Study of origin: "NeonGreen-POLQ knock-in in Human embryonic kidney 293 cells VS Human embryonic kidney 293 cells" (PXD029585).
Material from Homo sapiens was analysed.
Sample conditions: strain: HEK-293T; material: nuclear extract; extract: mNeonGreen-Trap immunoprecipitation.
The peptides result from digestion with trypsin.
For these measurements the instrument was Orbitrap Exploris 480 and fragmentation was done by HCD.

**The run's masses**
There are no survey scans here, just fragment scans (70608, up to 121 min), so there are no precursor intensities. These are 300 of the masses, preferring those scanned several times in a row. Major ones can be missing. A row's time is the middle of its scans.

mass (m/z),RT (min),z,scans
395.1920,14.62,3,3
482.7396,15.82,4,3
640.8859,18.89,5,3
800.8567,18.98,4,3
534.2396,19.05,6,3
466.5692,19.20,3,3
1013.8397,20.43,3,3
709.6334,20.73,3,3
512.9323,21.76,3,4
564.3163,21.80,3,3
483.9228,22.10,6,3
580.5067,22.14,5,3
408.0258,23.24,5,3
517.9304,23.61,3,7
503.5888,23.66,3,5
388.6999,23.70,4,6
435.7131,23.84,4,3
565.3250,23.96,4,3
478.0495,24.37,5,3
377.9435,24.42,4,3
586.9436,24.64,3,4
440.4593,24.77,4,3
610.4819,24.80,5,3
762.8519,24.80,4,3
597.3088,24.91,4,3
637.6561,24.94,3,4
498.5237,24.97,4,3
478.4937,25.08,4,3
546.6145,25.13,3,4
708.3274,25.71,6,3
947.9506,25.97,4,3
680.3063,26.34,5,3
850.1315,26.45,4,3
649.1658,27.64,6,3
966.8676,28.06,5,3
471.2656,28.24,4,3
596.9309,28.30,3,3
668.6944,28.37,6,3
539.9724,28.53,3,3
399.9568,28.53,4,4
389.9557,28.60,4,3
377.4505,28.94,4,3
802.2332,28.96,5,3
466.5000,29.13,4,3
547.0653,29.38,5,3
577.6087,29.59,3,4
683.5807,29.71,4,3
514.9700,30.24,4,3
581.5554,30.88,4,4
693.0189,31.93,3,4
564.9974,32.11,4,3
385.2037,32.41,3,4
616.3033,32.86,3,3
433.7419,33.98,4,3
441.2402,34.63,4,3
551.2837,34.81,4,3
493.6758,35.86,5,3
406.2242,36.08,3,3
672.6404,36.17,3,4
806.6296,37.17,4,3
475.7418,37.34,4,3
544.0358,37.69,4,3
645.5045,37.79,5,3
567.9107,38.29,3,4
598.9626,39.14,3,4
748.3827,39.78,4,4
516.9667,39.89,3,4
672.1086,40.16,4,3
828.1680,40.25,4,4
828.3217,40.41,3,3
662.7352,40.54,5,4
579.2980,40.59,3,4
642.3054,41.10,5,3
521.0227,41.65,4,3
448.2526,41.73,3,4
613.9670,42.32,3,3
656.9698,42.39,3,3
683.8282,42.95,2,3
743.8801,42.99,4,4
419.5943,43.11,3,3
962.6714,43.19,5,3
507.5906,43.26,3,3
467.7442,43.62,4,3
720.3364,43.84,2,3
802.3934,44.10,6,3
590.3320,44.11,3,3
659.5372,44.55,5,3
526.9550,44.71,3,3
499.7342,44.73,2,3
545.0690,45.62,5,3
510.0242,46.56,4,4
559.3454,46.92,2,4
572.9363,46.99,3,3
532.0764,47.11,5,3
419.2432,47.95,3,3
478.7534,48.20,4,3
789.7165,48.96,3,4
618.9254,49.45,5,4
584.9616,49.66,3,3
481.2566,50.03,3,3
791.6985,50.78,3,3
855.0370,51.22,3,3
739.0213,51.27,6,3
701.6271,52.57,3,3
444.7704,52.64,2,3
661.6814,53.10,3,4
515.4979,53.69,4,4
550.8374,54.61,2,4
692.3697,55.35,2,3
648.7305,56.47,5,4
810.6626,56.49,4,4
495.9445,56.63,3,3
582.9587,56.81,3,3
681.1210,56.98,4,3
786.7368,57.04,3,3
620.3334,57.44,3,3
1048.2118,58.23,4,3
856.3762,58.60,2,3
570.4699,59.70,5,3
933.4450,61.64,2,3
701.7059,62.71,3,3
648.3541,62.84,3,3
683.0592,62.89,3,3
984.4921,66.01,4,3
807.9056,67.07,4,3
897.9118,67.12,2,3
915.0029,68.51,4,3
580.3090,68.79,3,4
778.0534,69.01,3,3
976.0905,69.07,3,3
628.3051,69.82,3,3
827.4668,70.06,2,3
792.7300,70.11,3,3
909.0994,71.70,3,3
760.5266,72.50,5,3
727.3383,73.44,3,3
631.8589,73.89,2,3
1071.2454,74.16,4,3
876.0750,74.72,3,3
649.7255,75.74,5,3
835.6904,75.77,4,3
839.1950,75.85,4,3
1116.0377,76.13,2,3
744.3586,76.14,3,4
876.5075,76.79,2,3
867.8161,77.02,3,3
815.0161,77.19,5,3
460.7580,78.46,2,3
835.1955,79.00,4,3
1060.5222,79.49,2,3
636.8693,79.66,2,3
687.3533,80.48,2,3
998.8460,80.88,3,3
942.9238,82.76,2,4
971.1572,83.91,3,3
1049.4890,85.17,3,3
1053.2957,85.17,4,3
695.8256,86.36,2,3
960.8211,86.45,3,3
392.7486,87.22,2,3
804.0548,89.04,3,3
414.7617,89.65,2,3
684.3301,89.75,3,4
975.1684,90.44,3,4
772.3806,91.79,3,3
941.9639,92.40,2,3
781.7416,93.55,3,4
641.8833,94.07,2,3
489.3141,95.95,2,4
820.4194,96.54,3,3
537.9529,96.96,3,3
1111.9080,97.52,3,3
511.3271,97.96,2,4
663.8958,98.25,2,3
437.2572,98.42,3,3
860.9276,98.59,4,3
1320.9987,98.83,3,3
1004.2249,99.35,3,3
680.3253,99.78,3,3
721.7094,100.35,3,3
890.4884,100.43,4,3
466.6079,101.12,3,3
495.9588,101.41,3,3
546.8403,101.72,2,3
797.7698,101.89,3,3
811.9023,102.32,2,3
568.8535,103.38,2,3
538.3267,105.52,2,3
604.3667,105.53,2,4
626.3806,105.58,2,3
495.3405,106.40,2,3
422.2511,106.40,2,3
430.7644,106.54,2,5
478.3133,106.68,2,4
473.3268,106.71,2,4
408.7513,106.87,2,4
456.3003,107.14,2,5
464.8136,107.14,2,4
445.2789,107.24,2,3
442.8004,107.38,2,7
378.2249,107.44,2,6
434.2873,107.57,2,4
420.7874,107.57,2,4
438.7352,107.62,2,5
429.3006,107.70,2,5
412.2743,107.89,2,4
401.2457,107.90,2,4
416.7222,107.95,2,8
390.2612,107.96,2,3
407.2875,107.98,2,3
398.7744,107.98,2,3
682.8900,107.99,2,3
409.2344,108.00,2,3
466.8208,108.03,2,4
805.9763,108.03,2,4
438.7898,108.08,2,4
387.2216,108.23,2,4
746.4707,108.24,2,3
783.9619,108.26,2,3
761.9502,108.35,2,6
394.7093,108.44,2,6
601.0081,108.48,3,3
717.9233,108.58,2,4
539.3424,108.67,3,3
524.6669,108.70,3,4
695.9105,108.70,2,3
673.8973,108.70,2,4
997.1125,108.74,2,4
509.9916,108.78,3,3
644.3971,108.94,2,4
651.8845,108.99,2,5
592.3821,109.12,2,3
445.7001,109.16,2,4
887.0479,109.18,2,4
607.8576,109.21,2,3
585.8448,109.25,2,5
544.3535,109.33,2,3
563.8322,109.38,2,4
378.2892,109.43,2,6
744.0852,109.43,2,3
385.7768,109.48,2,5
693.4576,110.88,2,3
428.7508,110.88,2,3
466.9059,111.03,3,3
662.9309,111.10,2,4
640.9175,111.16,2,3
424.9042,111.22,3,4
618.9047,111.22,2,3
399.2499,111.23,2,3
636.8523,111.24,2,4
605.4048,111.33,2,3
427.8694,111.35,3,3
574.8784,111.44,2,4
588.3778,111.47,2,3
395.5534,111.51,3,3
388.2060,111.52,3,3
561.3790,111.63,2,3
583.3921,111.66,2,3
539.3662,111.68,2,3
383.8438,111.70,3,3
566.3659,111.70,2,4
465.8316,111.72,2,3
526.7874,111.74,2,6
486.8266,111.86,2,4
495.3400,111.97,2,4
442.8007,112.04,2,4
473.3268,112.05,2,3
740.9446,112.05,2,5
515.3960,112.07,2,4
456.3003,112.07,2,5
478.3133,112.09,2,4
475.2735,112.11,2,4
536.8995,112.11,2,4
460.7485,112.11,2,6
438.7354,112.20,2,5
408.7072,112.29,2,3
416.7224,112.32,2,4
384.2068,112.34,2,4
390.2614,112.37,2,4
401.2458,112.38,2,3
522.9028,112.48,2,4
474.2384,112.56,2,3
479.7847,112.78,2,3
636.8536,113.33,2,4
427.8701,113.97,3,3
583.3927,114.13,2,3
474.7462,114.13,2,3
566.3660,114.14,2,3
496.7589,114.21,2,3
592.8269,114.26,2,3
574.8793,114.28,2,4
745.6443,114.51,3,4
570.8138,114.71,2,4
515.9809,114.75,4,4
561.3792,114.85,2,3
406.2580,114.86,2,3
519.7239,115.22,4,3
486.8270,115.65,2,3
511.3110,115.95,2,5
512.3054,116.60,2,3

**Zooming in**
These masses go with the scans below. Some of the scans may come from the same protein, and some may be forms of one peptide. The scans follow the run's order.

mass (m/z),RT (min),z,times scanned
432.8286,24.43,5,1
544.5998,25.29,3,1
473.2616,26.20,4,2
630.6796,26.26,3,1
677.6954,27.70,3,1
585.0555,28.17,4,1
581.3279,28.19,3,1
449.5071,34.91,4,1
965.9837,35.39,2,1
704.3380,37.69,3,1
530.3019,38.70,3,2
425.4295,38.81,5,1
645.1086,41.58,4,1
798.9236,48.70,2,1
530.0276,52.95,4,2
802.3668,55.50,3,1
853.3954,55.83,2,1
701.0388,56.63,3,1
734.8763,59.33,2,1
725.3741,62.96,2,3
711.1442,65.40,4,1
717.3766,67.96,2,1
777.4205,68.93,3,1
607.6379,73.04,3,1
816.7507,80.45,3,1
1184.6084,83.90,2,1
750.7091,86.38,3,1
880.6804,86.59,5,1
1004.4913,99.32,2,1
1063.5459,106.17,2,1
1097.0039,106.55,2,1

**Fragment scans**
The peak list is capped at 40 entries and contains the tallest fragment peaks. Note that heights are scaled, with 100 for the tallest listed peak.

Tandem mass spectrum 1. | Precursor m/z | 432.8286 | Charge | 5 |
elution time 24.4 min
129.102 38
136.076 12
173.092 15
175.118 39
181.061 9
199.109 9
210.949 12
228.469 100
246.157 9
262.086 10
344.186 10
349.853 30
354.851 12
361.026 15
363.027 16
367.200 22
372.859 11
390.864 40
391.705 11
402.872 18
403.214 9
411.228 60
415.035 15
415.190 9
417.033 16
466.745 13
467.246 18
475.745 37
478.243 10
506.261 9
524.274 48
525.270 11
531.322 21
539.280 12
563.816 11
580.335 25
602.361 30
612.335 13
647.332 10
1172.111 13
Interpreted peaks: no ion series assigned
Candidates, best first: no peptide assigned

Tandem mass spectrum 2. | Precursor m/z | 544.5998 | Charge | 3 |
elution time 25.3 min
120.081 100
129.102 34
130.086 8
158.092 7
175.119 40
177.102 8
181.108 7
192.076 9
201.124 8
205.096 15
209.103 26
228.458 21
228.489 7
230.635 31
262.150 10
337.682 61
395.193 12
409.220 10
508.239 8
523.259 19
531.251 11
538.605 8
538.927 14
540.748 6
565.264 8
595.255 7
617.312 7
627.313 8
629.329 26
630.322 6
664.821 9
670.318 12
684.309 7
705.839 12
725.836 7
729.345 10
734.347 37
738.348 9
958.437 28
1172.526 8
Interpreted peaks:
| m/z | ion |
|---|---|
| 120.081 | Imm-F |
| 158.092 | y1-NH3+ |
| 175.119 | y1+ |
| 177.102 | a2+ |
| 205.096 | b2+ |
| 230.635 | y3++ |
| 337.682 | y5++ |
| 395.193 | y6++ |
| 508.239 | y8++ |
| 538.605 | prec-H2O+++ |
| 538.927 | prec-NH3+++ |
| 565.264 | y9++ |
| 617.312 | b6+ |
| 664.821 | b12++ |
| 670.318 | y11-NH3++ |
| 705.839 | y12-NH3++ |
| 729.345 | b13++ |
| 734.347 | y13-NH3++ |
| 958.437 | b9+ |
| 1172.526 | b11+ |
Candidates, best first:
- FGAARNPEDVDRER (99%)
Protein: Casein kinase I isoform epsilon (CSNK1E, P49674)

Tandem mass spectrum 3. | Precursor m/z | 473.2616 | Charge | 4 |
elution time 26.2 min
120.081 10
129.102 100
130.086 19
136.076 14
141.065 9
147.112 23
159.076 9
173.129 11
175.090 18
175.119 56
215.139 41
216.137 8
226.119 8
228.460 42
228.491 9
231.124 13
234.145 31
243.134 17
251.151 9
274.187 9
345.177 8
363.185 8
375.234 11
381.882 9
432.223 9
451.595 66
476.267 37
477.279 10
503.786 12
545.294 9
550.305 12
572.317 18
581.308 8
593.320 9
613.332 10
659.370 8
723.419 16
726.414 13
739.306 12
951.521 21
Interpreted peaks:
| m/z | ion |
|---|---|
| 129.102 | y1-H2O+ |
| 130.086 | y1-NH3+ |
| 147.112 | y1+ |
| 215.139 | a2+ |
| 216.137 | y2-H2O+ |
| 234.145 | y2+ |
| 243.134 | b2+ |
| 345.177 | y3-H2O+ |
| 363.185 | y3+ |
| 476.267 | y4+ |
| 613.332 | y5+ |
| 659.370 | y11++ |
| 723.419 | y12++ |
| 726.414 | y6+ |
| 951.521 | y8+ |
Candidates, best first:
- LECVKTKHPQLHIESK (99%)
Protein: Casein kinase I isoform epsilon (CSNK1E, P49674) (or a close relative)

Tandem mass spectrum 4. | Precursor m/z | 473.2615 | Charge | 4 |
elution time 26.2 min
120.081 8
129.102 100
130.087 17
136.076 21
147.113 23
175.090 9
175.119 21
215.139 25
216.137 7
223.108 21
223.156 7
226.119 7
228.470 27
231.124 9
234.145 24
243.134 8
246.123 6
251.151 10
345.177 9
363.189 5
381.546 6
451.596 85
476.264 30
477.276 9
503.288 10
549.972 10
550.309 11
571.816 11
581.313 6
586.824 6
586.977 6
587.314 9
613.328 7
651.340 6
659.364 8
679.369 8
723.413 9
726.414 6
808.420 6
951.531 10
Same precursor as scan 3 and at about the same time. Shared peaks include scan 3's y2+, y3+, y4+, y5+, y6+, y8+, y11++ and y12++.
Interpreted peaks:
| m/z | ion |
|---|---|
| 129.102 | y1-H2O+ |
| 130.087 | y1-NH3+ |
| 147.113 | y1+ |
| 215.139 | a2+ |
| 216.137 | y2-H2O+ |
| 234.145 | y2+ |
| 243.134 | b2+ |
| 345.177 | y3-H2O+ |
| 363.189 | y3+ |
| 476.264 | y4+ |
| 549.972 | y14+++ |
| 550.309 | y14+++ isotope |
| 613.328 | y5+ |
| 659.364 | y11++ |
| 723.413 | y12++ |
| 726.414 | y6+ |
| 951.531 | y8+ |
Candidates, best first:
- LECVKTKHPQLHIESK (99%)
Protein: Casein kinase I isoform epsilon (CSNK1E, P49674) (or a close relative)

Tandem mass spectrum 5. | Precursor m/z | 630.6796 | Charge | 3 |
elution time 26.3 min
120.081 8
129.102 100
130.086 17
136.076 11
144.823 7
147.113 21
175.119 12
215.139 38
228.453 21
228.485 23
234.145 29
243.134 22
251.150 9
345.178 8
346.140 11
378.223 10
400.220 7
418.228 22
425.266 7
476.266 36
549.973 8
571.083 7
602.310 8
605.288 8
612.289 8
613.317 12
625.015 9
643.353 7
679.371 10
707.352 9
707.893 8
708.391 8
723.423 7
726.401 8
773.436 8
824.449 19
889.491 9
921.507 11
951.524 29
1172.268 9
Same neutral mass as scan 4, in a different charge state and at about the same time. The peaks in common include scan 4's b2+, y1+, y2+, y4+, y6+, y8+, y12++ and y14+++.
Interpreted peaks:
| m/z | ion |
|---|---|
| 129.102 | y1-H2O+ |
| 130.086 | y1-NH3+ |
| 147.113 | y1+ |
| 215.139 | a2+ |
| 234.145 | y2+ |
| 243.134 | b2+ |
| 251.150 | LH internal |
| 345.178 | y3-H2O+ |
| 346.140 | b3+ |
| 476.266 | y4+ |
| 549.973 | y14+++ |
| 625.015 | prec-NH3+++ |
| 707.893 | b12++ |
| 708.391 | y6-H2O+ |
| 723.423 | y12++ |
| 726.401 | y6+ |
| 824.449 | y14++ |
| 921.507 | b8-H2O+ |
| 951.524 | y8+ |
Candidates, best first:
- LECVKTKHPQLHIESK (99%)
Protein: Casein kinase I isoform epsilon (CSNK1E, P49674) (or a close relative)

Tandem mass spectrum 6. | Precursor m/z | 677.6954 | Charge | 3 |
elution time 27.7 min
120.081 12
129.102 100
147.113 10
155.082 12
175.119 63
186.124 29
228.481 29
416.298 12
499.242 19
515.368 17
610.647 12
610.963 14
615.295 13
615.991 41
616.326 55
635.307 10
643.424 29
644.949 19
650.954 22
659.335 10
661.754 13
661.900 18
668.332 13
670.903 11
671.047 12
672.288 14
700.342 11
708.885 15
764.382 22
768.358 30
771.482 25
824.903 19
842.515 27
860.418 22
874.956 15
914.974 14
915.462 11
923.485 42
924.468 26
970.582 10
Interpreted peaks:
| m/z | ion |
|---|---|
| 120.081 | Imm-F |
| 175.119 | y1+ |
| 186.124 | b2+ |
| 416.298 | y3+ |
| 515.368 | y4+ |
| 615.991 | y17+++ |
| 616.326 | y17+++ isotope |
| 643.424 | y5+ |
| 708.885 | y13++ |
| 771.482 | y6+ |
| 842.515 | y7+ |
| 874.956 | y16++ |
| 914.974 | y17-NH3++ |
| 923.485 | y17++ |
| 970.582 | y8+ |
Candidates, best first:
- GKPGFQGQSSSQAQQVIKR (99%)
Protein: Zinc finger and BTB domain-containing protein 21 (ZBTB21, Q9ULJ3)

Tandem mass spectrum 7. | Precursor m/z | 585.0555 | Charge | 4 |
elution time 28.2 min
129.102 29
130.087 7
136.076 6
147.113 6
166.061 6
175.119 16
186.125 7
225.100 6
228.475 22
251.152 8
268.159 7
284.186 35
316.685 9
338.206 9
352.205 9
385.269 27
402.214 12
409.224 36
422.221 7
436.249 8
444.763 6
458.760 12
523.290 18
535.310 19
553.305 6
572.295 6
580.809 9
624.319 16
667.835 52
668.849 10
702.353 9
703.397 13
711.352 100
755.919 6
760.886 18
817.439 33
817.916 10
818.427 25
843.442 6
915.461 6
Interpreted peaks:
| m/z | ion |
|---|---|
| 175.119 | y1+ |
| 251.152 | b2+ |
| 268.159 | b5++ |
| 316.685 | b6++ |
| 352.205 | b7++ |
| 409.224 | b8++ |
| 458.760 | b9++ |
| 523.290 | y9++ |
| 535.310 | b5+ |
| 572.295 | y10-NH3++ |
| 580.809 | y10++ |
| 624.319 | y11++ |
| 667.835 | y12++ |
| 702.353 | y13-H2O++ |
| 703.397 | b7+ |
| 711.352 | y13++ |
| 760.886 | y14++ |
| 817.439 | b8+ |
| 817.916 | y15++ |
| 915.461 | y8-NH3+ |
Candidates, best first:
- LHRGAPANVSSSDLTGRQEVSR (99%)
Protein: Casein kinase I isoform epsilon (CSNK1E, P49674)

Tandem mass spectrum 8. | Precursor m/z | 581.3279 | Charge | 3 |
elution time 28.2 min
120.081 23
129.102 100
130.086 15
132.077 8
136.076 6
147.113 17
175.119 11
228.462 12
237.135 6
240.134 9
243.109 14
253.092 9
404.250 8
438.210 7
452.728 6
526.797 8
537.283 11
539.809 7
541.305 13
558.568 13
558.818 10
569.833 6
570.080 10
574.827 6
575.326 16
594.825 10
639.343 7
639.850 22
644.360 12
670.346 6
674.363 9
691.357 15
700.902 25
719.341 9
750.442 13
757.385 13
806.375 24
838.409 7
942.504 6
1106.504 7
Interpreted peaks:
| m/z | ion |
|---|---|
| 120.081 | Imm-F |
| 129.102 | y1-H2O+ |
| 130.086 | y1-NH3+ |
| 147.113 | y1+ |
| 243.109 | b2+ |
| 575.326 | prec-H2O+++ |
| 594.825 | y10++ |
| 644.360 | y11++ |
| 700.902 | y12++ |
| 750.442 | y13++ |
| 942.504 | y8+ |
Candidates, best first:
- NQVLVFVHSRKETGK (90%)
Protein: U5 small nuclear ribonucleoprotein 200 kDa helicase (SNRNP200, O75643)
Likely co-fragmented peptide: GKDHVVSDFSEHGSLK/3 at m/z 581.29, with y4+ 404.250, b4+ 438.210, y5+ 541.305, y6+ 670.346, y7+ 757.385, y10+ 1106.504

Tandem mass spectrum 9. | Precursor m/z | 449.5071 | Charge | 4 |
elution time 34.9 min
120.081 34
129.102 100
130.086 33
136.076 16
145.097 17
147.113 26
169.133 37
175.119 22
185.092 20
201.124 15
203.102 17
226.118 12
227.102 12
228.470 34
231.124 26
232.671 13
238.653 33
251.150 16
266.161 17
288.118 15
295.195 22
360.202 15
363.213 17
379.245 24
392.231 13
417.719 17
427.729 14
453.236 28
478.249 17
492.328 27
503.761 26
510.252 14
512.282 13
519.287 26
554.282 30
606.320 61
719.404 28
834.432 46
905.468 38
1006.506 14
Interpreted peaks:
| m/z | ion |
|---|---|
| 175.119 | y1+ |
| 185.092 | TT-H2O internal |
| 201.124 | VT internal |
| 203.102 | TT internal |
| 251.150 | HL internal |
| 266.161 | b2+ |
| 288.118 | TAD internal |
| 295.195 | b5++ |
| 360.202 | y6++ |
| 379.245 | b3+ |
| 417.719 | y7++ |
| 453.236 | y8++ |
| 492.328 | b4+ |
| 503.761 | y9++ |
| 519.287 | y4+ |
| 554.282 | y10++ |
| 606.320 | y5+ |
| 719.404 | y6+ |
| 834.432 | y7+ |
| 905.468 | y8+ |
| 1006.506 | y9+ |
Candidates, best first:
- KHLLPVTTADLSSKER (99%)
Protein: Solute carrier family 35 member E1 (SLC35E1, Q96K37)

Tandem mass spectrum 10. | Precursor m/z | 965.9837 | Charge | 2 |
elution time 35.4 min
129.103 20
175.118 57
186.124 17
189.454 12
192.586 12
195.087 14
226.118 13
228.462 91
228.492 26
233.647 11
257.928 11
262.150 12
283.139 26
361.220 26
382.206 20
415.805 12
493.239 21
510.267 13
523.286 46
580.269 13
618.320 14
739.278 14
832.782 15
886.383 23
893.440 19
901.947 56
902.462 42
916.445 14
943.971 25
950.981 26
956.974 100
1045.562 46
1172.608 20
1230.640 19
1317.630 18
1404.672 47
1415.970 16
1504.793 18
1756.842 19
Interpreted peaks:
| m/z | ion |
|---|---|
| 175.118 | y1+ |
| 226.118 | b3+ |
| 262.150 | y2+ |
| 283.139 | PAN internal |
| 361.220 | y3+ |
| 382.206 | PANV internal |
| 493.239 | b6-NH3+ |
| 510.267 | b6+ |
| 523.286 | y9++ |
| 580.269 | b7-NH3+ |
| 618.320 | y5+ |
| 886.383 | b10+ |
| 893.440 | y17-NH3++ |
| 901.947 | y17++ |
| 956.974 | prec-H2O++ |
| 1045.562 | y9+ |
| 1317.630 | y12-NH3+ |
| 1404.672 | y13-NH3+ |
| 1756.842 | b18+ |
Candidates, best first:
- GAPANVSSSDLTGRQEVSR (90%)
Protein: Casein kinase I isoform epsilon (CSNK1E, P49674)

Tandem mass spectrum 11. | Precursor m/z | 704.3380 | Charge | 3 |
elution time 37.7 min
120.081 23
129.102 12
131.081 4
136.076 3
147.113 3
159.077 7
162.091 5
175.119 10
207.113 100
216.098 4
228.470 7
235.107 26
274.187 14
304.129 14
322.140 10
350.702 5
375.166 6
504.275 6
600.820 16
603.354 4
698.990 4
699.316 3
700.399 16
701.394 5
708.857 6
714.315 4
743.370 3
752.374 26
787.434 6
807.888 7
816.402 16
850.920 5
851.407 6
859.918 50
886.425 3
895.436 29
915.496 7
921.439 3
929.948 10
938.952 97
Interpreted peaks:
| m/z | ion |
|---|---|
| 120.081 | Imm-F |
| 131.081 | SA-CO internal |
| 159.077 | SA internal |
| 175.119 | y1+ |
| 207.113 | a2+ |
| 216.098 | SQ internal |
| 235.107 | b2+ |
| 274.187 | y2+ |
| 304.129 | b3-H2O+ |
| 322.140 | b3+ |
| 350.702 | y6++ |
| 375.166 | b4-H2O+ |
| 504.275 | y4+ |
| 600.820 | y11++ |
| 700.399 | y6+ |
| 708.857 | y13++ |
| 743.370 | y14-H2O++ |
| 752.374 | y14++ |
| 787.434 | y7+ |
| 807.888 | y15-NH3++ |
| 816.402 | y15++ |
| 850.920 | y16-H2O++ |
| 851.407 | y16-NH3++ |
| 859.918 | y16++ |
| 886.425 | y17-H2O++ |
| 895.436 | y17++ |
| 915.496 | y9+ |
| 929.948 | y18-H2O++ |
| 938.952 | y18++ |
Candidates, best first:
- SFSASQSTDREGASPVTEVR (99%)
Protein: Zinc finger and BTB domain-containing protein 21 (ZBTB21, Q9ULJ3)

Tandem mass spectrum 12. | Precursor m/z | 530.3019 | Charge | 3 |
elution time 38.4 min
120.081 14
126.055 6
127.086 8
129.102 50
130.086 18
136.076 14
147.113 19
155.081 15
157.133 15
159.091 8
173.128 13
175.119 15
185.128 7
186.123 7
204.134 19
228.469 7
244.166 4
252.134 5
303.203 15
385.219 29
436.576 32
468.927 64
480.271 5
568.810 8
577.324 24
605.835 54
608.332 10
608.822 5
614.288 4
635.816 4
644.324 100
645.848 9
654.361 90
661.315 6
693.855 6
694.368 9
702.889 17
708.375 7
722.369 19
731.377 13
Interpreted peaks:
| m/z | ion |
|---|---|
| 157.133 | a2+ |
| 175.119 | y1+ |
| 185.128 | b2+ |
| 252.134 | PPG internal |
| 436.576 | y13+++ |
| 468.927 | y14+++ |
| 480.271 | y9++ |
| 568.810 | y11-NH3++ |
| 577.324 | y11++ |
| 605.835 | y12++ |
| 645.848 | y13-NH3++ |
| 654.361 | y13++ |
| 694.368 | y14-NH3++ |
| 702.889 | y14++ |
Candidates, best first:
- ALPPGPPTGATANRLR (90%)
Protein: Casein kinase I isoform epsilon (CSNK1E, P49674)

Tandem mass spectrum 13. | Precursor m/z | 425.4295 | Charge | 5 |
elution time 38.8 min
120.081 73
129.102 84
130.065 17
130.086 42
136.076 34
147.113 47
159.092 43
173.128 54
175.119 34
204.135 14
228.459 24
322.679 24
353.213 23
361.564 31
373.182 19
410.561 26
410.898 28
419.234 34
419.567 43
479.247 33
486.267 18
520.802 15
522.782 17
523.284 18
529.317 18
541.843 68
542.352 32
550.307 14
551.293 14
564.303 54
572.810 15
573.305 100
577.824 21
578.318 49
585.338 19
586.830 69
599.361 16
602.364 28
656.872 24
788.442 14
Interpreted peaks:
| m/z | ion |
|---|---|
| 173.128 | a2+ |
| 175.119 | y1+ |
| 361.564 | y9+++ |
| 541.843 | y9++ |
| 599.361 | y10++ |
| 656.872 | y11++ |
Candidates, best first:
- SLEHSGSLDDPNRISLVKR (60%)
- something unlisted (40%)
Protein: Zinc finger and BTB domain-containing protein 21 (ZBTB21, Q9ULJ3), if the peptide is right
Likely co-fragmented peptide: TDRLWERLGK/3 at m/z 425.24, with y1+ 147.113, y2+ 204.135, b3+ 373.182, b4+ 486.267, y5+ 602.364, y6+ 788.442

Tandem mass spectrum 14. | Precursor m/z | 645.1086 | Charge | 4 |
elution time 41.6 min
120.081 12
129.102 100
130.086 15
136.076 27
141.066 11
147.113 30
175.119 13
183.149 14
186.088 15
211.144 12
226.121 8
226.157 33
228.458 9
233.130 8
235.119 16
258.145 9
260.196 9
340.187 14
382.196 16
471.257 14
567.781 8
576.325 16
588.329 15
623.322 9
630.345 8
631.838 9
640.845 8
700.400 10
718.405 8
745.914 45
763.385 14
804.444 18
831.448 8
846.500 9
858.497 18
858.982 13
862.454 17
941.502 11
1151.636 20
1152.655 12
Interpreted peaks:
| m/z | ion |
|---|---|
| 129.102 | y1-H2O+ |
| 130.086 | y1-NH3+ |
| 147.113 | y1+ |
| 183.149 | PI-CO internal |
| 186.088 | b2+ |
| 211.144 | PI internal |
| 226.157 | KP internal |
| 235.119 | PH internal |
| 258.145 | y2-H2O+ |
| 340.187 | PIE internal |
| 382.196 | b7++ |
| 471.257 | y8++ |
| 576.325 | y10++ |
| 631.838 | y11-H2O++ |
| 640.845 | y11++ |
| 745.914 | y13++ |
| 763.385 | b7+ |
| 804.444 | y7+ |
| 862.454 | b8+ |
| 941.502 | y8+ |
| 1151.636 | y10+ |
Candidates, best first:
- ANTNKPHVPKPIEPLHNLSLTEK (90%)
Protein: Zinc finger and BTB domain-containing protein 21 (ZBTB21, Q9ULJ3)

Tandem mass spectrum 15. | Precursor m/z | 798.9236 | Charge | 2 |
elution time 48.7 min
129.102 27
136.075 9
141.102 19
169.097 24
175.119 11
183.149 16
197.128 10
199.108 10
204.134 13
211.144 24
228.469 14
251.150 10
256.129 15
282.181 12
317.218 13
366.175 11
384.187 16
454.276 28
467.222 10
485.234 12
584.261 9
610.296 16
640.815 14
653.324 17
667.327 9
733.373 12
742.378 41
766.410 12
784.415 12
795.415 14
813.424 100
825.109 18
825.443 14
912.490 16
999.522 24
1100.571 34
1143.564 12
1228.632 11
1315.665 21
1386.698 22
Interpreted peaks:
| m/z | ion |
|---|---|
| 129.102 | y1-H2O+ |
| 141.102 | PA-CO internal |
| 169.097 | PA internal |
| 183.149 | a2+ |
| 197.128 | VP internal |
| 204.134 | y2+ |
| 211.144 | b2+ |
| 251.150 | HL internal |
| 256.129 | PAS internal |
| 282.181 | b3+ |
| 317.218 | y3+ |
| 366.175 | DHL internal |
| 384.187 | PASQ internal |
| 454.276 | y4+ |
| 485.234 | PASQT internal |
| 610.296 | PFDHL internal |
| 640.815 | b12++ |
| 733.373 | y14-H2O++ |
| 742.378 | y14++ |
| 766.410 | b8-H2O+ |
| 784.415 | b8+ |
| 795.415 | y7-H2O+ |
| 813.424 | y7+ |
| 912.490 | y8+ |
| 999.522 | y9+ |
| 1100.571 | y10+ |
| 1143.564 | b11+ |
| 1228.632 | y11+ |
| 1315.665 | y12+ |
| 1386.698 | y13+ |
Candidates, best first:
- IPASQTSVPFDHLGK (99%)
Protein: Casein kinase I isoform epsilon (CSNK1E, P49674)

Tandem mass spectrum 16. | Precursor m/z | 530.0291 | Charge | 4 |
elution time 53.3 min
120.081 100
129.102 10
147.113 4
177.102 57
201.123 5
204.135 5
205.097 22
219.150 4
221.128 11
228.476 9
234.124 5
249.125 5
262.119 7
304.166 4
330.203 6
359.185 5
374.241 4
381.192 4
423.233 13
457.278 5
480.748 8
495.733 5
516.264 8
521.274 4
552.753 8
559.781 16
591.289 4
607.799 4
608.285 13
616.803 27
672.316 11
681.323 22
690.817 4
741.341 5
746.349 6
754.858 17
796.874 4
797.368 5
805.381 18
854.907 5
Interpreted peaks:
| m/z | ion |
|---|---|
| 120.081 | Imm-F |
| 129.102 | y1-H2O+ |
| 147.113 | y1+ |
| 204.135 | y2+ |
| 234.124 | a2+ |
| 262.119 | b2+ |
| 374.241 | y4+ |
| 457.278 | y5-CH4SO+ |
| 521.274 | y5+ |
Candidates, best first:
- NFIHRDVKPDNFLM[+15.9949]GLGK (90%)
Protein: Casein kinase I isoform epsilon (CSNK1E, P49674) (or a close relative)

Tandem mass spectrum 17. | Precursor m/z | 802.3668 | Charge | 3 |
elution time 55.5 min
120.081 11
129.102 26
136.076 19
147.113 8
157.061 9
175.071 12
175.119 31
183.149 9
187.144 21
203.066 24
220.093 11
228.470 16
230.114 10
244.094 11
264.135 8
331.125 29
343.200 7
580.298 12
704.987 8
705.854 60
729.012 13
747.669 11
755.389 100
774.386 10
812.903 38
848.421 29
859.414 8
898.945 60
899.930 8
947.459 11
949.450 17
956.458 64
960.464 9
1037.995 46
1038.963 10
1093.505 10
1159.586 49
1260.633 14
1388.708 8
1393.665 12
Interpreted peaks:
| m/z | ion |
|---|---|
| 136.076 | Imm-Y |
| 175.071 | a2+ |
| 175.119 | y1+ |
| 203.066 | b2+ |
| 244.094 | DQ internal |
| 331.125 | b3+ |
| 705.854 | y11++ |
| 755.389 | y12++ |
| 812.903 | y13++ |
| 848.421 | y14++ |
| 898.945 | y15++ |
| 947.459 | y16-H2O++ |
| 956.458 | y16++ |
| 1037.995 | y17++ |
| 1093.505 | y18-NH3++ |
| 1393.665 | y11-NH3+ |
Candidates, best first:
- SDQYDTADVPTYEEVTPYRR (90%)
Protein: MAGUK p55 subfamily member 7 (MPP7, Q5T2T1)
Likely co-fragmented peptide: TIQTPIGSTWNTQR/2 at m/z 801.92, with b3+ 343.200, y8+ 949.450, y10+ 1159.586, y11+ 1260.633

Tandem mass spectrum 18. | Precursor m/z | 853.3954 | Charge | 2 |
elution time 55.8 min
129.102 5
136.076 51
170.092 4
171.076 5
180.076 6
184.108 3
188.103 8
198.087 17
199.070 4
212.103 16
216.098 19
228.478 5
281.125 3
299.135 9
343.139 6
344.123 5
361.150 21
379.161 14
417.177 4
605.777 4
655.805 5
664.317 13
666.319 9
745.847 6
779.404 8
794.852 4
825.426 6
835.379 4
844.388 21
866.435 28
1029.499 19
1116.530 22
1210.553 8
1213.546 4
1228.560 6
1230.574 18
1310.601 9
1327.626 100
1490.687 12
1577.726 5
Interpreted peaks:
| m/z | ion |
|---|---|
| 136.076 | Imm-Y |
| 184.108 | PN-CO internal |
| 188.103 | a2+ |
| 198.087 | b2-H2O+ |
| 199.070 | b2-NH3+ |
| 212.103 | PN internal |
| 216.098 | b2+ |
| 281.125 | PNS-H2O internal |
| 299.135 | PNS internal |
| 361.150 | b3-H2O+ |
| 379.161 | b3+ |
| 655.805 | b11++ |
| 664.317 | y11++ |
| 666.319 | y5+ |
| 745.847 | y12++ |
| 779.404 | y6+ |
| 794.852 | b13++ |
| 844.388 | prec-H2O++ |
| 866.435 | y7+ |
| 1029.499 | y8+ |
| 1116.530 | y9+ |
| 1213.546 | y10-NH3+ |
| 1230.574 | y10+ |
| 1310.601 | b11+ |
| 1327.626 | y11+ |
| 1490.687 | y12+ |
| 1577.726 | y13+ |
Candidates, best first:
- QSYPNSYSLNRYDV (99%)
Protein: Solute carrier family 35 member E1 (SLC35E1, Q96K37)

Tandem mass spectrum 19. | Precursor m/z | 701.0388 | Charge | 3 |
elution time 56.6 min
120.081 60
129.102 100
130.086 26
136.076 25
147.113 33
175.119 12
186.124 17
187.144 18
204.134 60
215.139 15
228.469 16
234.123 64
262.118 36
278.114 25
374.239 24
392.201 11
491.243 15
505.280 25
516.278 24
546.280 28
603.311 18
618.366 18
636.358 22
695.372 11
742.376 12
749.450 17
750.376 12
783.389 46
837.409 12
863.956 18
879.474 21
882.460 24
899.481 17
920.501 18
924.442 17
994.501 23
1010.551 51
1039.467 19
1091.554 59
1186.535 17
Against scan 16, this peptide measures about 15.99 Da lighter. The peaks in common include that scan's b2+, y1+, y2+ and y4+. Moved by the same mass: scan 16's y5+ to 505.280.
Interpreted peaks:
| m/z | ion |
|---|---|
| 120.081 | Imm-F |
| 129.102 | y1-H2O+ |
| 130.086 | y1-NH3+ |
| 147.113 | y1+ |
| 186.124 | y2-H2O+ |
| 204.134 | y2+ |
| 234.123 | a2+ |
| 262.118 | b2+ |
| 374.239 | y4+ |
| 392.201 | b6++ |
| 505.280 | y5+ |
| 546.280 | y10++ |
| 603.311 | b10-NH3++ |
| 618.366 | y6+ |
| 742.376 | b12++ |
| 783.389 | b6+ |
| 863.956 | y15++ |
| 879.474 | y8+ |
| 882.460 | b7+ |
| 920.501 | y16++ |
| 994.501 | y9+ |
| 1010.551 | b8+ |
| 1091.554 | y10+ |
Candidates, best first:
- NFIHRDVKPDNFLMGLGK (99%)
Protein: Casein kinase I isoform epsilon (CSNK1E, P49674) (or a close relative)
Likely co-fragmented peptide: LTFDSSFSPNTGK/2 at m/z 700.84, with b2+ 215.139, y5+ 516.278, y7+ 750.376, y8+ 837.409, y9+ 924.442, y10+ 1039.467, y11+ 1186.535

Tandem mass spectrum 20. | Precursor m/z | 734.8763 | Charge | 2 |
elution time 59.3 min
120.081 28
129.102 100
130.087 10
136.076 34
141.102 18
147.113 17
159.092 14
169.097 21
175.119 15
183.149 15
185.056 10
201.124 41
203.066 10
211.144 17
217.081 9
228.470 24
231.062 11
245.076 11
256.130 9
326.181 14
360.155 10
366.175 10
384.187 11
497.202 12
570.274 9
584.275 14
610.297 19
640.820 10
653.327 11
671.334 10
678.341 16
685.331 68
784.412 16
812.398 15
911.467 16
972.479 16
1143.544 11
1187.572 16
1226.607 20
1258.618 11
Against scan 15, this peptide measures about 128.09 Da lighter. Shared peaks include scan 15's b2+, b8+ and b12++. Moved by the same mass: that scan's y4+ to 326.181 (y3+ here), y7+ to 685.331 (y6+ here), y10+ to 972.479 (y9+ here), y12+ to 1187.572 (y11+ here), y13+ to 1258.618 (y12+ here).
Interpreted peaks:
| m/z | ion |
|---|---|
| 120.081 | Imm-F |
| 183.149 | a2+ |
| 211.144 | b2+ |
| 256.130 | PAS internal |
| 326.181 | y3+ |
| 360.155 | PFD internal |
| 366.175 | DHL internal |
| 384.187 | PASQ internal |
| 570.274 | y5-H2O+ |
| 610.297 | PFDHL internal |
| 640.820 | b12++ |
| 678.341 | y13++ |
| 685.331 | y6+ |
| 784.412 | b8+ |
| 972.479 | y9+ |
| 1187.572 | y11+ |
| 1258.618 | y12+ |
Candidates, best first:
- IPASQTSVPFDHLG (99%)
Protein: Casein kinase I isoform epsilon (CSNK1E, P49674)

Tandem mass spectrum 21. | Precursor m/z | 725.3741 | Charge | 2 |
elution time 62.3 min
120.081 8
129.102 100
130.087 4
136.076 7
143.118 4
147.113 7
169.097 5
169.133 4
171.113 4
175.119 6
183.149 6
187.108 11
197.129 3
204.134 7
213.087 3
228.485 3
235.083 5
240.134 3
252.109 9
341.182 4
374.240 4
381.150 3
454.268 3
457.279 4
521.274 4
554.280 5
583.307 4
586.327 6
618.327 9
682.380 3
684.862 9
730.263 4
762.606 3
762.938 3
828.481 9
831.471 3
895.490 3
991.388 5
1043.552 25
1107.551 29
Relative to scan 16, the neutral mass is about 667.35 Da lighter. The peaks in common include scan 16's y1+, y2+, y4+ and y5+.
Interpreted peaks:
| m/z | ion |
|---|---|
| 120.081 | Imm-F |
| 129.102 | y1-H2O+ |
| 130.087 | y1-NH3+ |
| 147.113 | y1+ |
| 187.108 | a2+ |
| 204.134 | y2+ |
| 341.182 | KPD internal |
| 374.240 | y4+ |
| 457.279 | y5-CH4SO+ |
| 521.274 | y5+ |
| 554.280 | y10++ |
| 586.327 | y11-CH4SO++ |
| 618.327 | y11++ |
| 831.471 | y8-CH4SO+ |
| 1043.552 | y10-CH4SO+ |
| 1107.551 | y10+ |
Candidates, best first:
- DVKPDNFLM[+15.9949]GLGK (99%)
Protein: Casein kinase I isoform epsilon (CSNK1E, P49674) (or a close relative)

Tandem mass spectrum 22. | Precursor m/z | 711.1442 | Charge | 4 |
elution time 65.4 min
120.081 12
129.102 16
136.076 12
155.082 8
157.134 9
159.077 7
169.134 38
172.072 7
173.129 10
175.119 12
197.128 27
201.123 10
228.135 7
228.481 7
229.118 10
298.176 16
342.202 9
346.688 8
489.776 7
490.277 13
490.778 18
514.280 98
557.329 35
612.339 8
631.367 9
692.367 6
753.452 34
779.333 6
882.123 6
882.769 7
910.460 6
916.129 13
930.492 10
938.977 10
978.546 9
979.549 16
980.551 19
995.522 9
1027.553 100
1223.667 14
Interpreted peaks:
| m/z | ion |
|---|---|
| 129.102 | y1-H2O+ |
| 172.072 | b2+ |
| 557.329 | y5+ |
| 631.367 | b6-H2O+ |
| 692.367 | y13++ |
| 753.452 | y7+ |
| 910.460 | b16++ |
| 938.977 | b17++ |
| 995.522 | b18++ |
Candidates, best first:
- GNIVKHPLTQELKECEGIVPVPLAEK (90%)
Protein: Small ribosomal subunit protein bS6m (MRPS6, P82932)

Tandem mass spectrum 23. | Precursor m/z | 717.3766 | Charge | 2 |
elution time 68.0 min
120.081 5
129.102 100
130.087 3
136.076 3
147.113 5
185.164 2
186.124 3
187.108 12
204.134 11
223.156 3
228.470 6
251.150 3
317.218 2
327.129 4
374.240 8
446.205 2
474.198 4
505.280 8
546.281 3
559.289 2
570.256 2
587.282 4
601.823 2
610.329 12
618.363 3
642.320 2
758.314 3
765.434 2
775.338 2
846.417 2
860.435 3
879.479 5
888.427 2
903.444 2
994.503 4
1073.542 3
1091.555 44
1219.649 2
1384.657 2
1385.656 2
Relative to scan 21, this peptide measures about 15.99 Da lighter. Recurring here: scan 21's y1+, y2+ and y4+. Moved by the same mass, divided by the ion's charge: scan 21's y5+ to 505.280, y10+ to 1091.555, y10++ to 546.281, y11++ to 610.329.
Interpreted peaks:
| m/z | ion |
|---|---|
| 120.081 | Imm-F |
| 129.102 | y1-H2O+ |
| 130.087 | y1-NH3+ |
| 147.113 | y1+ |
| 186.124 | y2-H2O+ |
| 187.108 | a2+ |
| 204.134 | y2+ |
| 317.218 | y3+ |
| 327.129 | PDN internal |
| 374.240 | y4+ |
| 474.198 | PDNF internal |
| 505.280 | y5+ |
| 546.281 | y10++ |
| 587.282 | PDNFL internal |
| 610.329 | y11++ |
| 618.363 | y6+ |
| 765.434 | y7+ |
| 879.479 | y8+ |
| 994.503 | y9+ |
| 1073.542 | y10-H2O+ |
| 1091.555 | y10+ |
| 1219.649 | y11+ |
Candidates, best first:
- DVKPDNFLMGLGK (99%)
Protein: Casein kinase I isoform epsilon (CSNK1E, P49674) (or a close relative)

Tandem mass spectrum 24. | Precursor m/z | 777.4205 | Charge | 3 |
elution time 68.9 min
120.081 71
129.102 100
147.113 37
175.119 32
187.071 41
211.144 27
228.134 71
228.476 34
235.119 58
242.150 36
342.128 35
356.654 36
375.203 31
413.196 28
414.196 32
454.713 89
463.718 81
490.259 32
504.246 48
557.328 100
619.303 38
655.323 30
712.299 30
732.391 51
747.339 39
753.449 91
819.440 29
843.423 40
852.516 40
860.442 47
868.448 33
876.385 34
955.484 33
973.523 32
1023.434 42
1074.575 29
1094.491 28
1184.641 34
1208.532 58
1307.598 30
Interpreted peaks:
| m/z | ion |
|---|---|
| 129.102 | y1-H2O+ |
| 147.113 | y1+ |
| 235.119 | b2+ |
| 557.328 | y5+ |
| 753.449 | y7+ |
| 819.440 | b7+ |
| 852.516 | y8+ |
Candidates, best first:
- HPLTQELKECEGIVPVPLAEK (90%)
Protein: Small ribosomal subunit protein bS6m (MRPS6, P82932)
Likely co-fragmented peptide: DALNLAQM[+15.9949]QEQTLQLEQQSK/3 at m/z 778.05, with b2+ 187.071, b4+ 414.196, y4+ 490.259, y5+ 619.303, y6+ 732.391, y7+ 860.442, y8+ 973.523, y9+ 1074.575

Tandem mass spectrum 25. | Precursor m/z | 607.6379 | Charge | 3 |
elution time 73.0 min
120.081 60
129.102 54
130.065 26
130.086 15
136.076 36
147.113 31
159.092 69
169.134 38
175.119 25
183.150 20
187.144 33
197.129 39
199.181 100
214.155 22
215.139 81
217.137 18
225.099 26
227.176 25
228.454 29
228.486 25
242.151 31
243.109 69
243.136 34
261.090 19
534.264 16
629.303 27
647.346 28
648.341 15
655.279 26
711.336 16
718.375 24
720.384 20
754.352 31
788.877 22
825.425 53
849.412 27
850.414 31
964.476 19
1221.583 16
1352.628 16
Interpreted peaks:
| m/z | ion |
|---|---|
| 159.092 | Imm-W |
| 215.139 | a2+ |
| 225.099 | y2-H2O+ |
| 243.109 | y2+ |
| 243.136 | b2+ |
| 629.303 | y5+ |
| 711.336 | b6+ |
| 720.384 | PVSWLH internal |
| 825.425 | y7+ |
Candidates, best first:
- LETETHWVPVSWLHS (90%)
Protein: MAGUK p55 subfamily member 7 (MPP7, Q5T2T1)

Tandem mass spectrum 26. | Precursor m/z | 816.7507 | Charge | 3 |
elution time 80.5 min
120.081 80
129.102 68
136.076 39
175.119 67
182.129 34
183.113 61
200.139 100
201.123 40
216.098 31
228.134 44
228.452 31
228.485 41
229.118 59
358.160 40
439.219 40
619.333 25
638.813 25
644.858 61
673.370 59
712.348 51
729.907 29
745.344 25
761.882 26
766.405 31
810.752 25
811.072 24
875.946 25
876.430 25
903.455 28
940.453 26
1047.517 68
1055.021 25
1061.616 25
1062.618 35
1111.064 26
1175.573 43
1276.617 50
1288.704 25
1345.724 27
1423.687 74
Interpreted peaks:
| m/z | ion |
|---|---|
| 120.081 | Imm-F |
| 175.119 | y1+ |
| 200.139 | a2+ |
| 201.123 | LD-CO internal |
| 228.134 | b2+ |
| 229.118 | LD internal |
| 358.160 | DLE internal |
| 439.219 | b4-NH3+ |
| 619.333 | y5+ |
| 638.813 | y11++ |
| 712.348 | y12++ |
| 761.882 | y13++ |
| 766.405 | y6+ |
| 810.752 | prec-H2O+++ |
| 811.072 | prec-NH3+++ |
| 875.946 | y15++ |
| 903.455 | y7+ |
| 940.453 | y16++ |
| 1047.517 | y9+ |
| 1111.064 | y19++ |
| 1175.573 | y10+ |
| 1276.617 | y11+ |
| 1423.687 | y12+ |
Candidates, best first:
- QVLDLEDLVFTQGSHFMANKR (99%)
Protein: U5 small nuclear ribonucleoprotein 200 kDa helicase (SNRNP200, O75643)

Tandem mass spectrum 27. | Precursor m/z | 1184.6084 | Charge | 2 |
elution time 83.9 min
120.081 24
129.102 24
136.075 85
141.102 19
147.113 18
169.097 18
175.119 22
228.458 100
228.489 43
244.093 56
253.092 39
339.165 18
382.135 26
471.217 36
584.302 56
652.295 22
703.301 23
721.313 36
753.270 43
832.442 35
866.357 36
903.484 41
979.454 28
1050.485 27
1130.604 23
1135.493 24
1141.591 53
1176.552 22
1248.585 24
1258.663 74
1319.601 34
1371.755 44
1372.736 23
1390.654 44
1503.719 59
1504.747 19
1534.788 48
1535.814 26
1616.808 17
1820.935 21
Interpreted peaks:
| m/z | ion |
|---|---|
| 120.081 | Imm-F |
| 129.102 | y1-H2O+ |
| 136.075 | Imm-Y |
| 147.113 | y1+ |
| 703.301 | b8-H2O+ |
| 721.313 | b8+ |
| 832.442 | y8+ |
| 903.484 | y9+ |
| 979.454 | b10-H2O+ |
| 1130.604 | y11+ |
| 1258.663 | y13+ |
| 1371.755 | y14+ |
Candidates, best first:
- IGSGSFGDIYLGANIASGEEVAIK (90%)
Protein: Casein kinase I isoform epsilon (CSNK1E, P49674)

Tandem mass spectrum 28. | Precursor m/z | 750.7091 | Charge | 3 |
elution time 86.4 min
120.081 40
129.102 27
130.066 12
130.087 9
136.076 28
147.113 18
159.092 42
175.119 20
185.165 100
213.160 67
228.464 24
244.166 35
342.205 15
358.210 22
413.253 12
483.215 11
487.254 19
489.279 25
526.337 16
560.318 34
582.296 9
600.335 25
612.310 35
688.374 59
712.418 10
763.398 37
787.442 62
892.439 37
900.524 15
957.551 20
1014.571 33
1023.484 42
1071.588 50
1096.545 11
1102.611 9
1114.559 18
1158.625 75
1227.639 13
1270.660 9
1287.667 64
Interpreted peaks:
| m/z | ion |
|---|---|
| 129.102 | y1-H2O+ |
| 130.087 | y1-NH3+ |
| 136.076 | Imm-Y |
| 147.113 | y1+ |
| 159.092 | Imm-W |
| 244.166 | y2+ |
| 358.210 | y3+ |
| 413.253 | b4+ |
| 487.254 | y4+ |
| 526.337 | b5+ |
| 600.335 | y5+ |
| 712.418 | b6+ |
| 763.398 | y6+ |
| 892.439 | y7+ |
| 1023.484 | y8+ |
| 1096.545 | b10-H2O+ |
| 1114.559 | b10+ |
| 1227.639 | b11+ |
Candidates, best first:
- NKGIIWGEDTLMEYLENPK (99%)
Protein: Cytochrome c (CYCS, P99999)

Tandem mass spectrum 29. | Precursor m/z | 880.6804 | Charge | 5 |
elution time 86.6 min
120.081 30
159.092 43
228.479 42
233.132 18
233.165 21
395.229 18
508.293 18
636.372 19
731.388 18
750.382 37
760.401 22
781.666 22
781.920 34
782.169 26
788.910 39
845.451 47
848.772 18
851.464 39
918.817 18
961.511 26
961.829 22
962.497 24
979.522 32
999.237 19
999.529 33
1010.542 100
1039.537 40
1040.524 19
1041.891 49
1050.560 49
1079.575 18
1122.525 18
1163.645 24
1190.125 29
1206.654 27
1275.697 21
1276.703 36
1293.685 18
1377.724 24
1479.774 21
Interpreted peaks:
| m/z | ion |
|---|---|
| 120.081 | Imm-F |
| 395.229 | y3+ |
| 508.293 | b5+ |
| 636.372 | y6+ |
| 760.401 | b14++ |
| 788.910 | b15++ |
| 845.451 | b16++ |
| 851.464 | y8+ |
| 961.511 | b26+++ |
| 962.497 | y9-NH3+ |
| 979.522 | y9+ |
| 999.529 | b19-NH3++ |
| 1041.891 | b28+++ |
| 1050.560 | y10+ |
| 1079.575 | b29+++ |
| 1163.645 | y11+ |
Candidates, best first:
- SGLIHVGDELREVNGIPVEDKRPEEIIQILAQSQGAITFK (90%)
Protein: MAGUK p55 subfamily member 7 (MPP7, Q5T2T1)

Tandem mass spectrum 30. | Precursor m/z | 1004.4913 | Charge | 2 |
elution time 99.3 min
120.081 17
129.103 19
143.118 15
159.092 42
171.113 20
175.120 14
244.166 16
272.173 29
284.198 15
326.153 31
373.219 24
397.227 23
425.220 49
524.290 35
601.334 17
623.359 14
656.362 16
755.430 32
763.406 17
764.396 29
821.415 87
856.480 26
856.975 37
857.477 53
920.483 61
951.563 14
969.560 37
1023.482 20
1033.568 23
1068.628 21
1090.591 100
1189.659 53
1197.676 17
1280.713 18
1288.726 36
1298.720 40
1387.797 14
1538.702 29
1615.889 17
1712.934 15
Against scan 28, this peptide measures about 242.14 Da lighter. Recurring here: scan 28's y2+, y6+ and y8+. Moved by the same mass: that scan's b4+ to 171.113 (b2+ here), b5+ to 284.198 (b3+ here).
Interpreted peaks:
| m/z | ion |
|---|---|
| 129.103 | y1-H2O+ |
| 143.118 | a2+ |
| 159.092 | Imm-W |
| 171.113 | b2+ |
| 244.166 | y2+ |
| 284.198 | b3+ |
| 763.406 | y6+ |
| 1023.482 | y8+ |
| 1538.702 | y13+ |
Candidates, best first:
- GIIWGEDTLMEYLENPK (90%)
Protein: Cytochrome c (CYCS, P99999)
Likely co-fragmented peptide: KEVVEAVTIVETPPMVVVGIVGYVETPR/3 at m/z 1004.22, with y1+ 175.120, y2+ 272.173, y3+ 373.219, y5+ 601.334, b6+ 656.362, b7+ 755.430, y6+ 764.396, y7+ 821.415, b8+ 856.480, y8+ 920.483, b9+ 969.560, y9+ 1033.568, b10+ 1068.628, y10+ 1090.591, y11+ 1189.659, b11+ 1197.676, y12+ 1288.726, b12+ 1298.720, y13+ 1387.797, y15+ 1615.889, y16+ 1712.934

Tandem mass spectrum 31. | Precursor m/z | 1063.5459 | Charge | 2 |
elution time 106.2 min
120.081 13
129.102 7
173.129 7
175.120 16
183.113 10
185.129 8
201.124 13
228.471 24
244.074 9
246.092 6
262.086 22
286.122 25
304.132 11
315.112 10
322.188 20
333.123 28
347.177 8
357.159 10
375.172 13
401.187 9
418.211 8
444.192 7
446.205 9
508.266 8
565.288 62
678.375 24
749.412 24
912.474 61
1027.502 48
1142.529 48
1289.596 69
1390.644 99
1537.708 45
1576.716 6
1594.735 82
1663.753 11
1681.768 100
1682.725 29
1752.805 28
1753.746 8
Interpreted peaks: no ion series assigned
Candidates, best first: no reliable match

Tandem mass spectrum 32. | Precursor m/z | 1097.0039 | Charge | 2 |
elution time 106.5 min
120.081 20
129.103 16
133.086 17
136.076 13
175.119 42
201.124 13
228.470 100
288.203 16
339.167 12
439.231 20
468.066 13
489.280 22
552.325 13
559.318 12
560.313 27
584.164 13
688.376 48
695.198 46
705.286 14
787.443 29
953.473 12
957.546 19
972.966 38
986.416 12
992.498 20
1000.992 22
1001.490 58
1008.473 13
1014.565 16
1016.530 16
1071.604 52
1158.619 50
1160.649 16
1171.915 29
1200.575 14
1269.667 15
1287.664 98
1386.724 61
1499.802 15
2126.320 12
Interpreted peaks: no ion series assigned
Candidates, best first: no reliable match

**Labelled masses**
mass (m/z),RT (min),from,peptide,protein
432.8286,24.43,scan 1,no label,-
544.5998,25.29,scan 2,FGAARNPEDVDRER,CSNK1E
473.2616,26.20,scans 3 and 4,LECVKTKHPQLHIESK,CSNK1E (or a close relative)
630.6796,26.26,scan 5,LECVKTKHPQLHIESK,CSNK1E (or a close relative)
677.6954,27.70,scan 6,GKPGFQGQSSSQAQQVIKR,ZBTB21
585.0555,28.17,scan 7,LHRGAPANVSSSDLTGRQEVSR,CSNK1E
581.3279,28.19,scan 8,NQVLVFVHSRKETGK,SNRNP200
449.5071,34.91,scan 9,KHLLPVTTADLSSKER,SLC35E1
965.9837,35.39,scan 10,GAPANVSSSDLTGRQEVSR,CSNK1E
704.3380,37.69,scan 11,SFSASQSTDREGASPVTEVR,ZBTB21
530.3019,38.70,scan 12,ALPPGPPTGATANRLR,CSNK1E
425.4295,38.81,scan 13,SLEHSGSLDDPNRISLVKR (uncertain),"ZBTB21, if the peptide is right"
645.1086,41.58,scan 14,ANTNKPHVPKPIEPLHNLSLTEK,ZBTB21
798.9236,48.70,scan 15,IPASQTSVPFDHLGK,CSNK1E
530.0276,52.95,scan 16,NFIHRDVKPDNFLM[+15.9949]GLGK,CSNK1E (or a close relative)
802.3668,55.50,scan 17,SDQYDTADVPTYEEVTPYRR,MPP7
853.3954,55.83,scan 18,QSYPNSYSLNRYDV,SLC35E1
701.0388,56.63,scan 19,NFIHRDVKPDNFLMGLGK,CSNK1E (or a close relative)
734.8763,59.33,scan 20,IPASQTSVPFDHLG,CSNK1E
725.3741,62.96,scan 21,DVKPDNFLM[+15.9949]GLGK,CSNK1E (or a close relative)
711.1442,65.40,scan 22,GNIVKHPLTQELKECEGIVPVPLAEK,MRPS6
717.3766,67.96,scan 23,DVKPDNFLMGLGK,CSNK1E (or a close relative)
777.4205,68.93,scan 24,HPLTQELKECEGIVPVPLAEK,MRPS6
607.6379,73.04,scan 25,LETETHWVPVSWLHS,MPP7
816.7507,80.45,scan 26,QVLDLEDLVFTQGSHFMANKR,SNRNP200
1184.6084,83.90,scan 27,IGSGSFGDIYLGANIASGEEVAIK,CSNK1E
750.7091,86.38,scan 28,NKGIIWGEDTLMEYLENPK,CYCS
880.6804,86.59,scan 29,SGLIHVGDELREVNGIPVEDKRPEEIIQILAQSQGAITFK,MPP7
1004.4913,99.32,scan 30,GIIWGEDTLMEYLENPK,CYCS
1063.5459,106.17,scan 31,no label,-
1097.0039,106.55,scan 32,no label,-

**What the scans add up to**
- Scans 2, 3, 4, 5, 7, 10, 12, 15, 16, 19, 20, 21, 23 and 27: 10 peptides of Casein kinase I isoform epsilon (CSNK1E, P49674). These scans cover residues 15-54, 123-140, 295-308, 327-342 and 380-416 of its 416 residues. 3 of the peptides could also come from a close relative.
- Scans 6, 11 and 14: 3 peptides of Zinc finger and BTB domain-containing protein 21 (ZBTB21, Q9ULJ3). These scans cover residues 184-206, 409-428 and 642-660 of its 1066 residues. Scan 13 may belong here too.
- Scans 8 and 26: 2 peptides of U5 small nuclear ribonucleoprotein 200 kDa helicase (SNRNP200, O75643). These scans cover residues 407-427 and 719-733 of its 2136 residues.
- Scans 9 and 18: 2 peptides of Solute carrier family 35 member E1 (SLC35E1, Q96K37). These scans cover residues 345-360 and 397-410 of its 410 residues.
- Scans 17, 25 and 29: 3 peptides of MAGUK p55 subfamily member 7 (MPP7, Q5T2T1). These scans cover residues 176-215, 343-362 and 562-576 of its 576 residues.
- Scans 22 and 24: 2 peptides of Small ribosomal subunit protein bS6m (MRPS6, P82932). These scans cover residues 91-116 of its 125 residues.
- Scans 28 and 30: 2 peptides of Cytochrome c (CYCS, P99999). These scans cover residues 55-73 of its 105 residues.